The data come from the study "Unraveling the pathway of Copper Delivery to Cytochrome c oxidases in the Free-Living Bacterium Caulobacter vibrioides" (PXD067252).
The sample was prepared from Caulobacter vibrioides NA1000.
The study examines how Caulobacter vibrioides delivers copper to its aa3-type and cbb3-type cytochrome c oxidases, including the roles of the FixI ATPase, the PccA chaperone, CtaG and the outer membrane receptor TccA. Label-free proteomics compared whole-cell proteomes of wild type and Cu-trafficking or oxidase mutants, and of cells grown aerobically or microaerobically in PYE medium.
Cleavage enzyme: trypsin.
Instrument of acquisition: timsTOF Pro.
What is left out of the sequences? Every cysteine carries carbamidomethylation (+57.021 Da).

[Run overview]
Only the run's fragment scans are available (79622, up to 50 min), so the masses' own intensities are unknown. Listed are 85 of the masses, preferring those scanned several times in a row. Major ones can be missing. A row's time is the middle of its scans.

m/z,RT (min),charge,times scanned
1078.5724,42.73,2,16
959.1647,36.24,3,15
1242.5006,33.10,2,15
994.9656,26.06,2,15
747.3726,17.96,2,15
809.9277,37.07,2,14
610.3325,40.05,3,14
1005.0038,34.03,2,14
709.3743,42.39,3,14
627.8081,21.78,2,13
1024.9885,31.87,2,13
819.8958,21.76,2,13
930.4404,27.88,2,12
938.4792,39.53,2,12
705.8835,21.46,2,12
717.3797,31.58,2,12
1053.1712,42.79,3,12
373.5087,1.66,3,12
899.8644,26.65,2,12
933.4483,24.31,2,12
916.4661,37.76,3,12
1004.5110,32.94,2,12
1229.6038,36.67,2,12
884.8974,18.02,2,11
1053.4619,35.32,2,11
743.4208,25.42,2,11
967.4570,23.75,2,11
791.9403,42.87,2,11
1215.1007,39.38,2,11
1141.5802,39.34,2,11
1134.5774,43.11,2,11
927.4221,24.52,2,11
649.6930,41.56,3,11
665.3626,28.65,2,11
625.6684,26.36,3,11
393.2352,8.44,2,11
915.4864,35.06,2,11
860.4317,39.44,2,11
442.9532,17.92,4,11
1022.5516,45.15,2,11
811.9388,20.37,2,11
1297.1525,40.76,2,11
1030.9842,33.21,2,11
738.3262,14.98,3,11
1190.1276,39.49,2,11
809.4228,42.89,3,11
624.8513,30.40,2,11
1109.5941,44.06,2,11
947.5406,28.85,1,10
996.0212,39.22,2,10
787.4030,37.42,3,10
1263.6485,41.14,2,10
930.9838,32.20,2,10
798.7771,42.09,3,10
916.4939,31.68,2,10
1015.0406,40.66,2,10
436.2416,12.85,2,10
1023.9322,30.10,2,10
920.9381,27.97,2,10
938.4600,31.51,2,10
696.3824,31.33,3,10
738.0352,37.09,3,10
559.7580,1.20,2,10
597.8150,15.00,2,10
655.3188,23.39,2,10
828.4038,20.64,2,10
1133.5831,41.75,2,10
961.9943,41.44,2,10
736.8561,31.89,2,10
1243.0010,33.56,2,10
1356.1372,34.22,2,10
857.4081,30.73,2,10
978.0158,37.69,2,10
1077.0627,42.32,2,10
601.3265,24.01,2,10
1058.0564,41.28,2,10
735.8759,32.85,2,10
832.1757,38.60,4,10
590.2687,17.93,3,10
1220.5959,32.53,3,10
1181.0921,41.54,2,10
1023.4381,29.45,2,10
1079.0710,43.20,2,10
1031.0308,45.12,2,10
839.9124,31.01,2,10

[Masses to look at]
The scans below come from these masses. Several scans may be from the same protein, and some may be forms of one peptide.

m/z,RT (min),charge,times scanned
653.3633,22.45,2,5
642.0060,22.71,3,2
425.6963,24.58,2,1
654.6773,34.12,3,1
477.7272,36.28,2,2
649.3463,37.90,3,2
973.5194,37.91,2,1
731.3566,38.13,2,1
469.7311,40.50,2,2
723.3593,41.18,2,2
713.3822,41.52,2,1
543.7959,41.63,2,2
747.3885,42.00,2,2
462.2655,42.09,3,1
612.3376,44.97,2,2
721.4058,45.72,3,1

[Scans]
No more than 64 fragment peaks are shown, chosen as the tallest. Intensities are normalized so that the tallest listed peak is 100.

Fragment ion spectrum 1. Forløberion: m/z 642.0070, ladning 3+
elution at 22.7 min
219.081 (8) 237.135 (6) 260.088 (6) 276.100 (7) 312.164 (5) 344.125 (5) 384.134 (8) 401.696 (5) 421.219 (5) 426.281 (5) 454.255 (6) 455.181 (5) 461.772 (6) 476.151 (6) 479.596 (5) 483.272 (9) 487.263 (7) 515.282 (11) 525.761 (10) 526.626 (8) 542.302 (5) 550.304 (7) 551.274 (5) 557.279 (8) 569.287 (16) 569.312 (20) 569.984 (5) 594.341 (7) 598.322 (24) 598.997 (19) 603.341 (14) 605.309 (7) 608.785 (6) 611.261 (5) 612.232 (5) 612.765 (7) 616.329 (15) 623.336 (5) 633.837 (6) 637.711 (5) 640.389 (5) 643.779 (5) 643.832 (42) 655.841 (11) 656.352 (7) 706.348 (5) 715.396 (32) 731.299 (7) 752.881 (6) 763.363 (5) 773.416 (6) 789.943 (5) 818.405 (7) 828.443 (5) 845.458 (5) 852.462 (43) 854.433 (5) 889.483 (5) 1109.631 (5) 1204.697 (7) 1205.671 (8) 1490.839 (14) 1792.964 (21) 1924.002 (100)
Explained peaks: b2+ 219.081, b3+ 276.100, y9++ 483.272, y5+ 515.282, y17+++ 550.304, y18+++ 569.312, y6-H2O+ 598.322, b13++ 605.309, y6+ 616.329, y7+ 715.396, b17++ 818.405, y8+ 852.462, y15+ 1490.839, y19+ 1792.964, parent+ 1924.002
Assignment: MSGASGKTPAAIHVTPEAAK (very high)
Protein: Phosphogluconate dehydratase (edd, A0A0H3CB86)

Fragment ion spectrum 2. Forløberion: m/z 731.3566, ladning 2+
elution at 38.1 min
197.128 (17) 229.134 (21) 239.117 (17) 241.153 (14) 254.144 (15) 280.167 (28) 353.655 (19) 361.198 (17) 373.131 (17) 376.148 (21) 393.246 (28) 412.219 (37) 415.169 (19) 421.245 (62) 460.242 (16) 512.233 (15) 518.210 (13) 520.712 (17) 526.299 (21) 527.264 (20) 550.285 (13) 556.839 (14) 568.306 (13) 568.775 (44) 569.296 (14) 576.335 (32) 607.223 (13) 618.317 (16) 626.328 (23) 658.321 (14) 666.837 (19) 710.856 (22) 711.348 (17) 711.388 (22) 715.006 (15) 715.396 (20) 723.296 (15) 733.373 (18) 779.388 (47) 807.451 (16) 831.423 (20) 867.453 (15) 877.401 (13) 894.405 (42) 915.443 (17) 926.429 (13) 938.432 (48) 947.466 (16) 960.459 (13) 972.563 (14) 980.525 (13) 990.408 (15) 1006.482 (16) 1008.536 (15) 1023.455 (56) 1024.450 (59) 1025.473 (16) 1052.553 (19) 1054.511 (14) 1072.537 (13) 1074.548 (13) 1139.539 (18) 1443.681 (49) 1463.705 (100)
Explained peaks: y2+ 361.198, b4-H2O+ 421.245, y8++ 512.233, b5-H2O+ 550.285, b5+ 568.306, y9++ 568.775, y10++ 618.317, y11-NH3++ 658.321, y11++ 666.837, y6+ 779.388, y7+ 894.405, y8+ 1023.455, y8+ M+1 1024.450, y9-CH4SO+ 1072.537
Assignment: EPVLEDGM[Oxidation]LTWR (very high)
Protein: Phosphogluconate dehydratase (edd, A0A0H3CB86)

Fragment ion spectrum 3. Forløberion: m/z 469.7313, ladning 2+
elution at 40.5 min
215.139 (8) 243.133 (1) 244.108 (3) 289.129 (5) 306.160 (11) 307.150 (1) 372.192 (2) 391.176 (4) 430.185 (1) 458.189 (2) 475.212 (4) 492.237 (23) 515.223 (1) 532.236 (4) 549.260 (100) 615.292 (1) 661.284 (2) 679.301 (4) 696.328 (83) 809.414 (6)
Explained peaks: a2+ 215.139, b2+ 243.133, int GW 244.108, y2-NH3+ 289.129, y2+ 306.160, b3-H2O+ 372.192, int FGW 391.176, y3-NH3+ 475.212, y3+ 492.237, y4-NH3+ 532.236, y4+ 549.260, b5-H2O+ 615.292, y5-NH3+ 679.301, y5+ 696.328, y6+ 809.414
Assignment: ELFGWMR (very high)
Protein: Phosphogluconate dehydratase (edd, A0A0H3CB86)

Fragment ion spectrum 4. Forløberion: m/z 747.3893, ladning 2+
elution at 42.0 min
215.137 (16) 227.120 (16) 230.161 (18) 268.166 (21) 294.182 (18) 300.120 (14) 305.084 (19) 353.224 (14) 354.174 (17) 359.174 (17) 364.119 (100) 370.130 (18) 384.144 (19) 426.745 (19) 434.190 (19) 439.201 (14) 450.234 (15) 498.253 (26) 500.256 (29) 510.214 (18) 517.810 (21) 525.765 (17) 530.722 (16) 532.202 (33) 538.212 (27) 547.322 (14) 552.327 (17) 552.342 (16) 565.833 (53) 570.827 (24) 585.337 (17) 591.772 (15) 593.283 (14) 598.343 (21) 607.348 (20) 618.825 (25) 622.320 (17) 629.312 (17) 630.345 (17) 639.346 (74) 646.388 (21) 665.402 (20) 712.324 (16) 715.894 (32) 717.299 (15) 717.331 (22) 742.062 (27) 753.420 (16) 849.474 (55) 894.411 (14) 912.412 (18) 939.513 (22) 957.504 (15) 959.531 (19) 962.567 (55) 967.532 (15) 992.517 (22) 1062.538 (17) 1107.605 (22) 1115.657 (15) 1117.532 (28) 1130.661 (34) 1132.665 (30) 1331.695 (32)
Explained peaks: b3-CH4SO+ 300.120, b3+ 364.119, b5+ 532.202, y11++ 565.833, y12-CH4SO++ 607.348, y12-H2O++ 630.345, y12++ 639.346, y6-H2O+ 646.388, y8+ 849.474, y9+ 962.567, y11+ 1130.661
Assignment: SEM[Oxidation]PALANLFGTVK (high)
Protein: 3-polyprenyl-4-hydroxybenzoate decarboxylase (CCNA_00315, A0A0H3C3A6)

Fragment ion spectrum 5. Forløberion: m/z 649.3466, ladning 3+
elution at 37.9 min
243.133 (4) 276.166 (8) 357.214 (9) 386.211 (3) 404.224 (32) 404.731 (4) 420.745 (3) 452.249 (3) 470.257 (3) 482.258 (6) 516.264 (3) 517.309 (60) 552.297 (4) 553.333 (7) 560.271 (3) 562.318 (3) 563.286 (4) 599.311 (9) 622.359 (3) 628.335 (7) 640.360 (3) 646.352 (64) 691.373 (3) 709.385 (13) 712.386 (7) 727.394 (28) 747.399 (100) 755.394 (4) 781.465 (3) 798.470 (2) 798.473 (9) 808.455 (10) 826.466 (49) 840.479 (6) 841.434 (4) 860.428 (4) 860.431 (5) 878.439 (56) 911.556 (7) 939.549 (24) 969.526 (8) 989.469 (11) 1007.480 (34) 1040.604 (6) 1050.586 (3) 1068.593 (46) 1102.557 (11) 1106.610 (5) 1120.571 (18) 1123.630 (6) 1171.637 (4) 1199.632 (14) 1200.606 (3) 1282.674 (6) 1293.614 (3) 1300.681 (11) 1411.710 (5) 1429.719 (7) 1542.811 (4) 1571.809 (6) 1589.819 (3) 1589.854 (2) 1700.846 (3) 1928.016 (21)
Explained peaks: int LE 243.133, y2+ 276.166, b3+ 357.214, y3-H2O+ 386.211, y3+ 404.224, b8-H2O++ 404.731, int PVSSV 470.257, y4+ 517.309, b5+ 553.333, b6-H2O+ 622.359, y5-H2O+ 628.335, b6+ 640.360, y5+ 646.352, b7-H2O+ 709.385, b7+ 727.394, y6+ 747.399, a8+ 798.470, b8-H2O+ 808.455, b8+ 826.466, y7-H2O+ 860.431, y7+ 878.439, a9+ 911.556, b9+ 939.549, y8-H2O+ 989.469, y8+ 1007.480, a10+ 1040.604, b10-H2O+ 1050.586, b10+ 1068.593, y9-H2O+ 1102.557, y9+ 1120.571, a11+ 1171.637, b11+ 1199.632, b12-H2O+ 1282.674, b12+ 1300.681, b13-H2O+ 1411.710, b13+ 1429.719, b14+ 1542.811, y14-H2O+ 1571.809, y14+ 1589.819, y15-H2O+ 1700.846
Assignment: VKEPVSSVLEMTEIQTR (very high)
Protein: 3-polyprenyl-4-hydroxybenzoate decarboxylase (CCNA_00315, A0A0H3C3A6)

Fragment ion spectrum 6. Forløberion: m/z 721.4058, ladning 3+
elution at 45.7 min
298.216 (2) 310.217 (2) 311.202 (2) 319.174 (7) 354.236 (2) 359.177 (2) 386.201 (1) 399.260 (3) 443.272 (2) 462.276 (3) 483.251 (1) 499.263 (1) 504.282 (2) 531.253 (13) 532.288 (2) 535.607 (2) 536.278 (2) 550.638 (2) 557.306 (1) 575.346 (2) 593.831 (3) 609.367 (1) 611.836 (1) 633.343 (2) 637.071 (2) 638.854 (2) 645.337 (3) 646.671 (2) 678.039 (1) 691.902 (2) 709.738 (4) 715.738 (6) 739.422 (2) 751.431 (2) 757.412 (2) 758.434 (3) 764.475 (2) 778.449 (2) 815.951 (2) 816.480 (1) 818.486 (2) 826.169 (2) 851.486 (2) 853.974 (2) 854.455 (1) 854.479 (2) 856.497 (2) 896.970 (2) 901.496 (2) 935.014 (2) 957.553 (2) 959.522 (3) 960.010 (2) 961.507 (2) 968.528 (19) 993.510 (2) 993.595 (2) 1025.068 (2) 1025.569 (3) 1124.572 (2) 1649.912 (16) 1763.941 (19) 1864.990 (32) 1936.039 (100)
Explained peaks: b3+ 298.216, y3+ 319.174, b4+ 399.260, y5+ 531.253, parent-NH3+++ 715.738, y7-H2O+ 739.422, y7+ 757.412, b16++ 816.480, y16++ 853.974, y16++ M+1 854.479, y8+ 856.497, y19-H2O++ 959.522, y19-NH3++ 960.010, y19++ 968.528, y20++ 1025.068, y20++ M+1 1025.569, y15+ 1649.912, y17+ 1763.941, y18+ 1864.990, y19+ 1936.039
Assignment: LLATGGPAVLFEHVLLPDGSR (very high)
Protein: 3-polyprenyl-4-hydroxybenzoate decarboxylase (CCNA_00315, A0A0H3C3A6)

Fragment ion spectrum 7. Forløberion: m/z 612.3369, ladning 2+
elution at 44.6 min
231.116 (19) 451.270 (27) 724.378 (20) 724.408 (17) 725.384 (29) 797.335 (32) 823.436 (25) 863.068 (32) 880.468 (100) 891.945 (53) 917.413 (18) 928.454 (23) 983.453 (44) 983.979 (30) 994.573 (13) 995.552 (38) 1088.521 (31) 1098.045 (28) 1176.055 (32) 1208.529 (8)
Explained peaks: b2+ 231.116, y3+ 451.270, y5+ 724.378, y7+ 880.468
Assignment: VMLGVWSYLR (very high)
Protein: 3-polyprenyl-4-hydroxybenzoate decarboxylase (CCNA_00315, A0A0H3C3A6)

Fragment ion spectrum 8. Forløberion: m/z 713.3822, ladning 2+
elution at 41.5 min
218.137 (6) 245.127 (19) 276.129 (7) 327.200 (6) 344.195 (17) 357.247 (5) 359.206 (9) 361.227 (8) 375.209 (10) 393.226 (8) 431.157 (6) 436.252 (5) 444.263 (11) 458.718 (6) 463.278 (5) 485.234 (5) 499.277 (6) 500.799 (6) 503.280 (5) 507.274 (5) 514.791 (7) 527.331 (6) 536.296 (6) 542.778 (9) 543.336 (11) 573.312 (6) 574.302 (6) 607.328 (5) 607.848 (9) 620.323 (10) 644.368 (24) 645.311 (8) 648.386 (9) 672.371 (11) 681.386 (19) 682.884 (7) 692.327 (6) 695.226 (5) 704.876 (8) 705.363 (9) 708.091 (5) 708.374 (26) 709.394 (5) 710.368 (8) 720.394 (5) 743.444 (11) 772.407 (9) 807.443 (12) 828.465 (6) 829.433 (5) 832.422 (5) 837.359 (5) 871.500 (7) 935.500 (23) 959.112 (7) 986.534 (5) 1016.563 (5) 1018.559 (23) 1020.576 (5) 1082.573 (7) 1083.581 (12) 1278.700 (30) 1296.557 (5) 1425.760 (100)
Explained peaks: b2+ 245.127, b3+ 344.195, y3-CH4SO+ 359.206, y4+ 536.296, y5+ 607.328, int PVFQVT 672.371, parent-CH4SO++ 681.386, parent-NH3++ 704.876, y6+ 708.374, y7-CH4SO+ 743.444, y7+ 807.443, y8-CH4SO+ 871.500, y8+ 935.500, b9-NH3+ 986.534, y9+ 1082.573, y11+ 1278.700, parent+ 1425.760
Assignment: FPVFQVTAITM[Oxidation]R (very high)
Protein: 3-polyprenyl-4-hydroxybenzoate decarboxylase (CCNA_00315, A0A0H3C3A6)

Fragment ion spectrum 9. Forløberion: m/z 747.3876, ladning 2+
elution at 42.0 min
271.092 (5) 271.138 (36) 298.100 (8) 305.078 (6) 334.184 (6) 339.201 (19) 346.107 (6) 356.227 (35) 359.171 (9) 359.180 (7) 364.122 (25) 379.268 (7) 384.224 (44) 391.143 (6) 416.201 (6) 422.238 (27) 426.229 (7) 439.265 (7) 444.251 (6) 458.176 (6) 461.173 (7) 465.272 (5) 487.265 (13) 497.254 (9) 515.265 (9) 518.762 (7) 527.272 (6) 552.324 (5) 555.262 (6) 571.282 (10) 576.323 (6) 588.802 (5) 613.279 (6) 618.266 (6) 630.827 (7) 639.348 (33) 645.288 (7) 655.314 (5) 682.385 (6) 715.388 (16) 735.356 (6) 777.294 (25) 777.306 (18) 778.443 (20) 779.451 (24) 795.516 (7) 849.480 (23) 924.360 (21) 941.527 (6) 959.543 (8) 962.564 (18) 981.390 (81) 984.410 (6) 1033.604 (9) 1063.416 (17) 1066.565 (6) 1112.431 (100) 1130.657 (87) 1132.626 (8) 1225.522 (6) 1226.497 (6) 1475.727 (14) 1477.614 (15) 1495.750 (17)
The same precursor as scan 4 and at about the same time. Shared peaks include scan 4's b3+, y8+, y9+, y11+ and y12++.
Explained peaks: b3-H2O+ 346.107, b3+ 364.122, b4+ 461.173, y12-NH3++ 630.827, y12++ 639.348, b6+ 645.288, parent-CH4SO++ 715.388, y7+ 778.443, y8+ 849.480, y9+ 962.564, y10+ 1033.604, y11+ 1130.657
Assignment: SEM[Oxidation]PALANLFGTVK (high)
Protein: 3-polyprenyl-4-hydroxybenzoate decarboxylase (CCNA_00315, A0A0H3C3A6)

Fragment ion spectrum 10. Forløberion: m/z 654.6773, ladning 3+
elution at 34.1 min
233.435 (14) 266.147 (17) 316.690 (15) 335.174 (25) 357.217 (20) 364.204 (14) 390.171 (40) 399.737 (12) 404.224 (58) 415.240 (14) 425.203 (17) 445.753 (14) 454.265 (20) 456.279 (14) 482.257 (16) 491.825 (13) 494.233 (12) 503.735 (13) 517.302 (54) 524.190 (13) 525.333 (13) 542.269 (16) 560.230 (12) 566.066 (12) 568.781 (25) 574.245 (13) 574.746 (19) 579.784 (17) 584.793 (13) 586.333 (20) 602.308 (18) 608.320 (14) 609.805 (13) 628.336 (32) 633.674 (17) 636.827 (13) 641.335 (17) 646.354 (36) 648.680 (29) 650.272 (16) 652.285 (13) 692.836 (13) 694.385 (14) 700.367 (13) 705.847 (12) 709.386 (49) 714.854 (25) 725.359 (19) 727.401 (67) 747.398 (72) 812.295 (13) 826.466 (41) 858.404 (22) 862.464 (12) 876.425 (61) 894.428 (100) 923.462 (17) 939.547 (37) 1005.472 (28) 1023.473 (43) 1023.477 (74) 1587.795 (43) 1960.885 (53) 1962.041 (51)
Against scan 5, the neutral mass is about 15.99 Da heavier. Shared peaks include scan 5's b3+, b7+, b8+, b9+, y3+, y4+, y5+ and y6+. Moved by the same mass: scan 5's y7+ to 894.428, y8+ to 1023.477.
Explained peaks: b3+ 357.217, b7++ 364.204, int LEM[Oxidation] 390.171, y3+ 404.224, b4+ 454.265, y8-NH3++ 503.735, y4+ 517.302, y9++ 568.781, b11++ 608.320, y10-NH3++ 609.805, y5-H2O+ 628.336, y5+ 646.354, parent-H2O+++ 648.680, b7-H2O+ 709.386, b13-NH3++ 714.854, b7+ 727.401, y6+ 747.398, b8+ 826.466, y7-H2O+ 876.425, y7+ 894.428, y16-NH3++ 923.462, b9+ 939.547, y8-H2O+ 1005.472, y8+ 1023.477, y14-H2O+ 1587.795
Assignment: VKEPVSSVLEM[Oxidation]TEIQTR (very high)
Protein: 3-polyprenyl-4-hydroxybenzoate decarboxylase (CCNA_00315, A0A0H3C3A6)

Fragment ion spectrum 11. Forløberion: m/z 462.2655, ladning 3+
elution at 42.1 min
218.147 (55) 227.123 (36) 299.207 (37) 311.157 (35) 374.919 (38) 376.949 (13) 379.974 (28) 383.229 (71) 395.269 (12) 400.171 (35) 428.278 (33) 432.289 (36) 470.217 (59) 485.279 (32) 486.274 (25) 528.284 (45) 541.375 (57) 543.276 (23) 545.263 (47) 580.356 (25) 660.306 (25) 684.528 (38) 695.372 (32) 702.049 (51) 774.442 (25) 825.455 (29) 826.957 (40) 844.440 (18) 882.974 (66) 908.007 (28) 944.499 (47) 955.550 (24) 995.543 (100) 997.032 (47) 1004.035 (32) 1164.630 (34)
Explained peaks: y2+ 218.147, b3+ 299.207, int LPLA 395.269, b5+ 485.279, y9++ 486.274, y5+ 541.375, b6-H2O+ 580.356, b7-H2O+ 695.372, b8+ 844.440
Assignment: GLKDALDMLPLAK (high)
Protein: 3-polyprenyl-4-hydroxybenzoate decarboxylase (CCNA_00315, A0A0H3C3A6)

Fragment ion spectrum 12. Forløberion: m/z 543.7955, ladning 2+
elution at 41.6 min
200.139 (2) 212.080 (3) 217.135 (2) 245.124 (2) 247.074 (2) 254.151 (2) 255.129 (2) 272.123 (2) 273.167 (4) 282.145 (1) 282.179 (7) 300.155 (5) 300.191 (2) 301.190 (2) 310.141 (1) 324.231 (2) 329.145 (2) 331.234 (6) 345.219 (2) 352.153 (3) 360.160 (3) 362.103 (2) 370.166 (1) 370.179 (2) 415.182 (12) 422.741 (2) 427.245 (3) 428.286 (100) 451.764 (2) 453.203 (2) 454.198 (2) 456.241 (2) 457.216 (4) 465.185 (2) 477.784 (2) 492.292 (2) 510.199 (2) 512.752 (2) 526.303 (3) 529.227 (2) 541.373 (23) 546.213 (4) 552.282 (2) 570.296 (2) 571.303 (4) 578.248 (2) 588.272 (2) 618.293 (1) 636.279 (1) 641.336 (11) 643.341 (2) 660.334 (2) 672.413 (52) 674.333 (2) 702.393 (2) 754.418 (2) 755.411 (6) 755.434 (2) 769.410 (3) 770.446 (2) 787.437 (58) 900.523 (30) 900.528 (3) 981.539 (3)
Explained peaks: y2-H2O+ 200.139, int DM 247.074, b3-H2O+ 282.145, int PLA 282.179, b3+ 300.155, int LPL 324.231, y3+ 331.234, int LDM 360.160, b4+ 415.182, y4+ 428.286, y5+ 541.373, y6+ 672.413, y7+ 787.437, y8+ 900.523
Assignment: DALDMLPLAK (very high)
Protein: 3-polyprenyl-4-hydroxybenzoate decarboxylase (CCNA_00315, A0A0H3C3A6)

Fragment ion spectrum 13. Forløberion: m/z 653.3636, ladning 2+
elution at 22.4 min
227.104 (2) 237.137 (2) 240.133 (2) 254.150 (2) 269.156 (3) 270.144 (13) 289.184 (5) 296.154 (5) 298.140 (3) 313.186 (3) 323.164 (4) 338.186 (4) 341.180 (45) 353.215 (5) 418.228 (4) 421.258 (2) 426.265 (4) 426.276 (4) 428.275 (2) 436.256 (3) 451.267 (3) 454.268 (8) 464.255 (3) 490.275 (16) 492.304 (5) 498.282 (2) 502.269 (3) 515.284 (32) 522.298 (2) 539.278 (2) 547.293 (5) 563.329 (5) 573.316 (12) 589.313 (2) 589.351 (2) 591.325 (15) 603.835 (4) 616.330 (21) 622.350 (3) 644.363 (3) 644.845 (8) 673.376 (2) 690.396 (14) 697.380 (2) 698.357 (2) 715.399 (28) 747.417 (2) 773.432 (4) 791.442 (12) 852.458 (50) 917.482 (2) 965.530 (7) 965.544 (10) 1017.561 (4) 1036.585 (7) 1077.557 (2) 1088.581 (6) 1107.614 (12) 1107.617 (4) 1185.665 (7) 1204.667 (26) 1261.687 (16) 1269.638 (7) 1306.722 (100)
Against scan 1, this peptide measures about 618.29 Da lighter. Shared peaks include scan 1's y5+, y6+, y7+ and y8+.
Explained peaks: int PE 227.104, int PAA 240.133, b3+ 270.144, y3+ 289.184, int PEA 298.140, a4+ 313.186, b4+ 341.180, y4+ 418.228, int AIHV 421.258, b5-H2O+ 436.256, int IHVT 451.267, b5+ 454.268, int PAAIH 490.275, y5+ 515.284, a6+ 563.329, b6-H2O+ 573.316, b6+ 591.325, y6+ 616.330, parent-H2O++ 644.363, parent-NH3++ 644.845, b7+ 690.396, y7-H2O+ 697.380, y7+ 715.399, b8-H2O+ 773.432, b8+ 791.442, y8+ 852.458, y9+ 965.544, y10+ 1036.585, b11+ 1088.581, y11+ 1107.617, y12+ 1204.667
Assignment: TPAAIHVTPEAAK (very high)
Protein: Phosphogluconate dehydratase (edd, A0A0H3CB86)

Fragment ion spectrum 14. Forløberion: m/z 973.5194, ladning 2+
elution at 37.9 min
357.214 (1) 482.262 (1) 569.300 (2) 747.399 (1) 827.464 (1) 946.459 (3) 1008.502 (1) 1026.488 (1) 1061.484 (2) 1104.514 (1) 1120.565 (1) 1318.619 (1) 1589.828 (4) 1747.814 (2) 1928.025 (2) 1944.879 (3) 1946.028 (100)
Same neutral mass as scan 5, in a different charge state and at about the same time. Shared peaks include scan 5's b3+, y6+, y9+ and y14+.
Explained peaks: b3+ 357.214, y6+ 747.399, y9+ 1120.565, y14+ 1589.828, parent+ 1946.028
Assignment: VKEPVSSVLEMTEIQTR (low)
Protein: 3-polyprenyl-4-hydroxybenzoate decarboxylase (CCNA_00315, A0A0H3C3A6), if the peptide is right

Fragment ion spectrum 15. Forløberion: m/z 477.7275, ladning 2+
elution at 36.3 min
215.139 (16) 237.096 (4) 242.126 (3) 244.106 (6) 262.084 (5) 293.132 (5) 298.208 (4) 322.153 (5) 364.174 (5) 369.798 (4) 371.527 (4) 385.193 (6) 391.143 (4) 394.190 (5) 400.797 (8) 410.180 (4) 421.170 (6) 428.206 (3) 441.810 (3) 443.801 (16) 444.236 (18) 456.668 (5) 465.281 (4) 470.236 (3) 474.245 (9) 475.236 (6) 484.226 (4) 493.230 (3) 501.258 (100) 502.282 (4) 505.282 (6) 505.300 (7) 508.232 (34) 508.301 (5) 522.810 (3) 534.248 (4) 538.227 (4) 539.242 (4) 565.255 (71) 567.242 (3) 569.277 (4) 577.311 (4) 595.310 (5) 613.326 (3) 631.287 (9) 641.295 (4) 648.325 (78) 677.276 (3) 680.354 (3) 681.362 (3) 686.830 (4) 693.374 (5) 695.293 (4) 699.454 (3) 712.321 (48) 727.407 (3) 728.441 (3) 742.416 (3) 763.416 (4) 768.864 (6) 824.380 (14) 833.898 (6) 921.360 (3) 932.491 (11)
Compared with scan 3, this peptide measures about 15.99 Da heavier. Moved by the same mass: scan 3's y2+ to 322.153, y3+ to 508.232, y4+ to 565.255, y5+ to 712.321.
Explained peaks: a2+ 215.139, y2+ 322.153, int GWM[Oxidation] 391.143, y3-CH4SO+ 444.236, y4-CH4SO+ 501.258, y3+ 508.232, y4+ 565.255, y5-CH4SO+ 648.325, y5-NH3+ 695.293, y5+ 712.321
Assignment: ELFGWM[Oxidation]R (very high)
Protein: Phosphogluconate dehydratase (edd, A0A0H3CB86)

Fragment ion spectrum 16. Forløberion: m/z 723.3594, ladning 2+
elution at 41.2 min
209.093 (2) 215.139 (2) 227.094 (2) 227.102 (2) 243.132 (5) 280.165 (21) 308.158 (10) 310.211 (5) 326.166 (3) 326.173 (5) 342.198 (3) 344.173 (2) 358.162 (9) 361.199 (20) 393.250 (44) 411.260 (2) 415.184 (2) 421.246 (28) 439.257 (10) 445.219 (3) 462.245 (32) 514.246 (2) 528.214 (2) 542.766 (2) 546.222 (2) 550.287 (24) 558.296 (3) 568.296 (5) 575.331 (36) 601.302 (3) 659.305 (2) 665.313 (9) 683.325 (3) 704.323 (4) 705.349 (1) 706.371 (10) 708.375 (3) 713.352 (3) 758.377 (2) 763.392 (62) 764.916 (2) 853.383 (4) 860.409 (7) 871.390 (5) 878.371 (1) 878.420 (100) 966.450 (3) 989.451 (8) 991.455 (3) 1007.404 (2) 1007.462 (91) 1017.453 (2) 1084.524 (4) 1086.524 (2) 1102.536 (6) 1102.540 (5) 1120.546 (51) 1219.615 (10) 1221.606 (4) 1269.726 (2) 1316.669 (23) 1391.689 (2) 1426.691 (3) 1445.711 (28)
Against scan 2, the neutral mass is about 15.99 Da lighter. Shared peaks include that scan's b5+ and y2+. Moved by the same mass: that scan's y6+ to 763.392, y7+ to 878.420, y8+ to 1007.462.
Explained peaks: b2-H2O+ 209.093, int LT 215.139, b2+ 227.102, int LE 243.132, b3-H2O+ 308.158, int PVL 310.211, b3+ 326.173, y2-NH3+ 344.173, int LED 358.162, y2+ 361.199, a4+ 411.260, int LEDG 415.184, b4-H2O+ 421.246, b4+ 439.257, y3-NH3+ 445.219, y3+ 462.245, b5-H2O+ 550.287, b5+ 568.296, y4+ 575.331, y10-H2O++ 601.302, b6-H2O+ 665.313, b6+ 683.325, y5+ 706.371, y6+ 763.392, b8-H2O+ 853.383, y7-H2O+ 860.409, b8+ 871.390, y7+ 878.420, y8-H2O+ 989.451, y8+ 1007.462, y9-H2O+ 1102.536, y9+ 1120.546, y10+ 1219.615, y11+ 1316.669, parent+ 1445.711
Assignment: EPVLEDGMLTWR (very high)
Protein: Phosphogluconate dehydratase (edd, A0A0H3CB86)

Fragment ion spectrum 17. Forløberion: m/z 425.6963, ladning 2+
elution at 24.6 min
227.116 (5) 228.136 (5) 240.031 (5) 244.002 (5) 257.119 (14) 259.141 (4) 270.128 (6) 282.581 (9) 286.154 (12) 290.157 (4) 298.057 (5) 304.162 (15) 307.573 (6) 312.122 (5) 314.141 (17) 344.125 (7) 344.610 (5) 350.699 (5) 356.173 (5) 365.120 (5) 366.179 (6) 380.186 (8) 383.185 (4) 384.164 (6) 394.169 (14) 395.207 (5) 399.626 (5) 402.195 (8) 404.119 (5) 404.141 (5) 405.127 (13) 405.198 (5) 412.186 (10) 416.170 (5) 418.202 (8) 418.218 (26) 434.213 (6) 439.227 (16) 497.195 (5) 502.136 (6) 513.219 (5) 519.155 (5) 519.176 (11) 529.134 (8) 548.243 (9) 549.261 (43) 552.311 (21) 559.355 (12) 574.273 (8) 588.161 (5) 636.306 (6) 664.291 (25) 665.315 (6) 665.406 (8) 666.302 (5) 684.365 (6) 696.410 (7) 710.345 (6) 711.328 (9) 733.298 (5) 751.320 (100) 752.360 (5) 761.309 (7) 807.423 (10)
Explained peaks: y3+ 418.218, y4+ 549.261, y5+ 664.291, y6-H2O+ 733.298, y6+ 751.320
Assignment: VSDMWGR (very high)
Protein: 3-polyprenyl-4-hydroxybenzoate decarboxylase (CCNA_00315, A0A0H3C3A6)

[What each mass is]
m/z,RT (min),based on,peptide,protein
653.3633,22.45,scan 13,TPAAIHVTPEAAK,edd
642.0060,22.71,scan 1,MSGASGKTPAAIHVTPEAAK,edd
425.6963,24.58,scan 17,VSDMWGR,3-polyprenyl-4-hydroxybenzoate decarboxylase (A0A0H3C3A6)
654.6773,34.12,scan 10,VKEPVSSVLEM[Oxidation]TEIQTR,3-polyprenyl-4-hydroxybenzoate decarboxylase (A0A0H3C3A6)
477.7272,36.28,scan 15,ELFGWM[Oxidation]R,edd
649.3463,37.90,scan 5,VKEPVSSVLEMTEIQTR,3-polyprenyl-4-hydroxybenzoate decarboxylase (A0A0H3C3A6)
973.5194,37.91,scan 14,VKEPVSSVLEMTEIQTR (uncertain),"3-polyprenyl-4-hydroxybenzoate decarboxylase (A0A0H3C3A6), if the peptide is right"
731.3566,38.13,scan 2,EPVLEDGM[Oxidation]LTWR,edd
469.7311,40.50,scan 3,ELFGWMR,edd
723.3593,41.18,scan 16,EPVLEDGMLTWR,edd
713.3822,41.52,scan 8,FPVFQVTAITM[Oxidation]R,3-polyprenyl-4-hydroxybenzoate decarboxylase (A0A0H3C3A6)
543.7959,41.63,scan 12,DALDMLPLAK,3-polyprenyl-4-hydroxybenzoate decarboxylase (A0A0H3C3A6)
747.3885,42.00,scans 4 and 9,SEM[Oxidation]PALANLFGTVK,3-polyprenyl-4-hydroxybenzoate decarboxylase (A0A0H3C3A6)
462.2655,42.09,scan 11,GLKDALDMLPLAK,3-polyprenyl-4-hydroxybenzoate decarboxylase (A0A0H3C3A6)
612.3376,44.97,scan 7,VMLGVWSYLR,3-polyprenyl-4-hydroxybenzoate decarboxylase (A0A0H3C3A6)
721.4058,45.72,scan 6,LLATGGPAVLFEHVLLPDGSR,3-polyprenyl-4-hydroxybenzoate decarboxylase (A0A0H3C3A6)

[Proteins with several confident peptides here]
- Scans 1, 2, 3, 13, 15 and 16: 4 peptides of Phosphogluconate dehydratase (edd, A0A0H3CB86). These scans cover residues 386-397, 514-533 and 582-588 of its 602 residues.
- Scans 4, 5, 6, 7, 8, 9, 10, 11, 12 and 17: 8 peptides of 3-polyprenyl-4-hydroxybenzoate decarboxylase (CCNA_00315, A0A0H3C3A6). These scans cover residues 22-73, 110-122, 311-322, 391-400 and 491-497 of its 509 residues. Scan 14 may belong here too.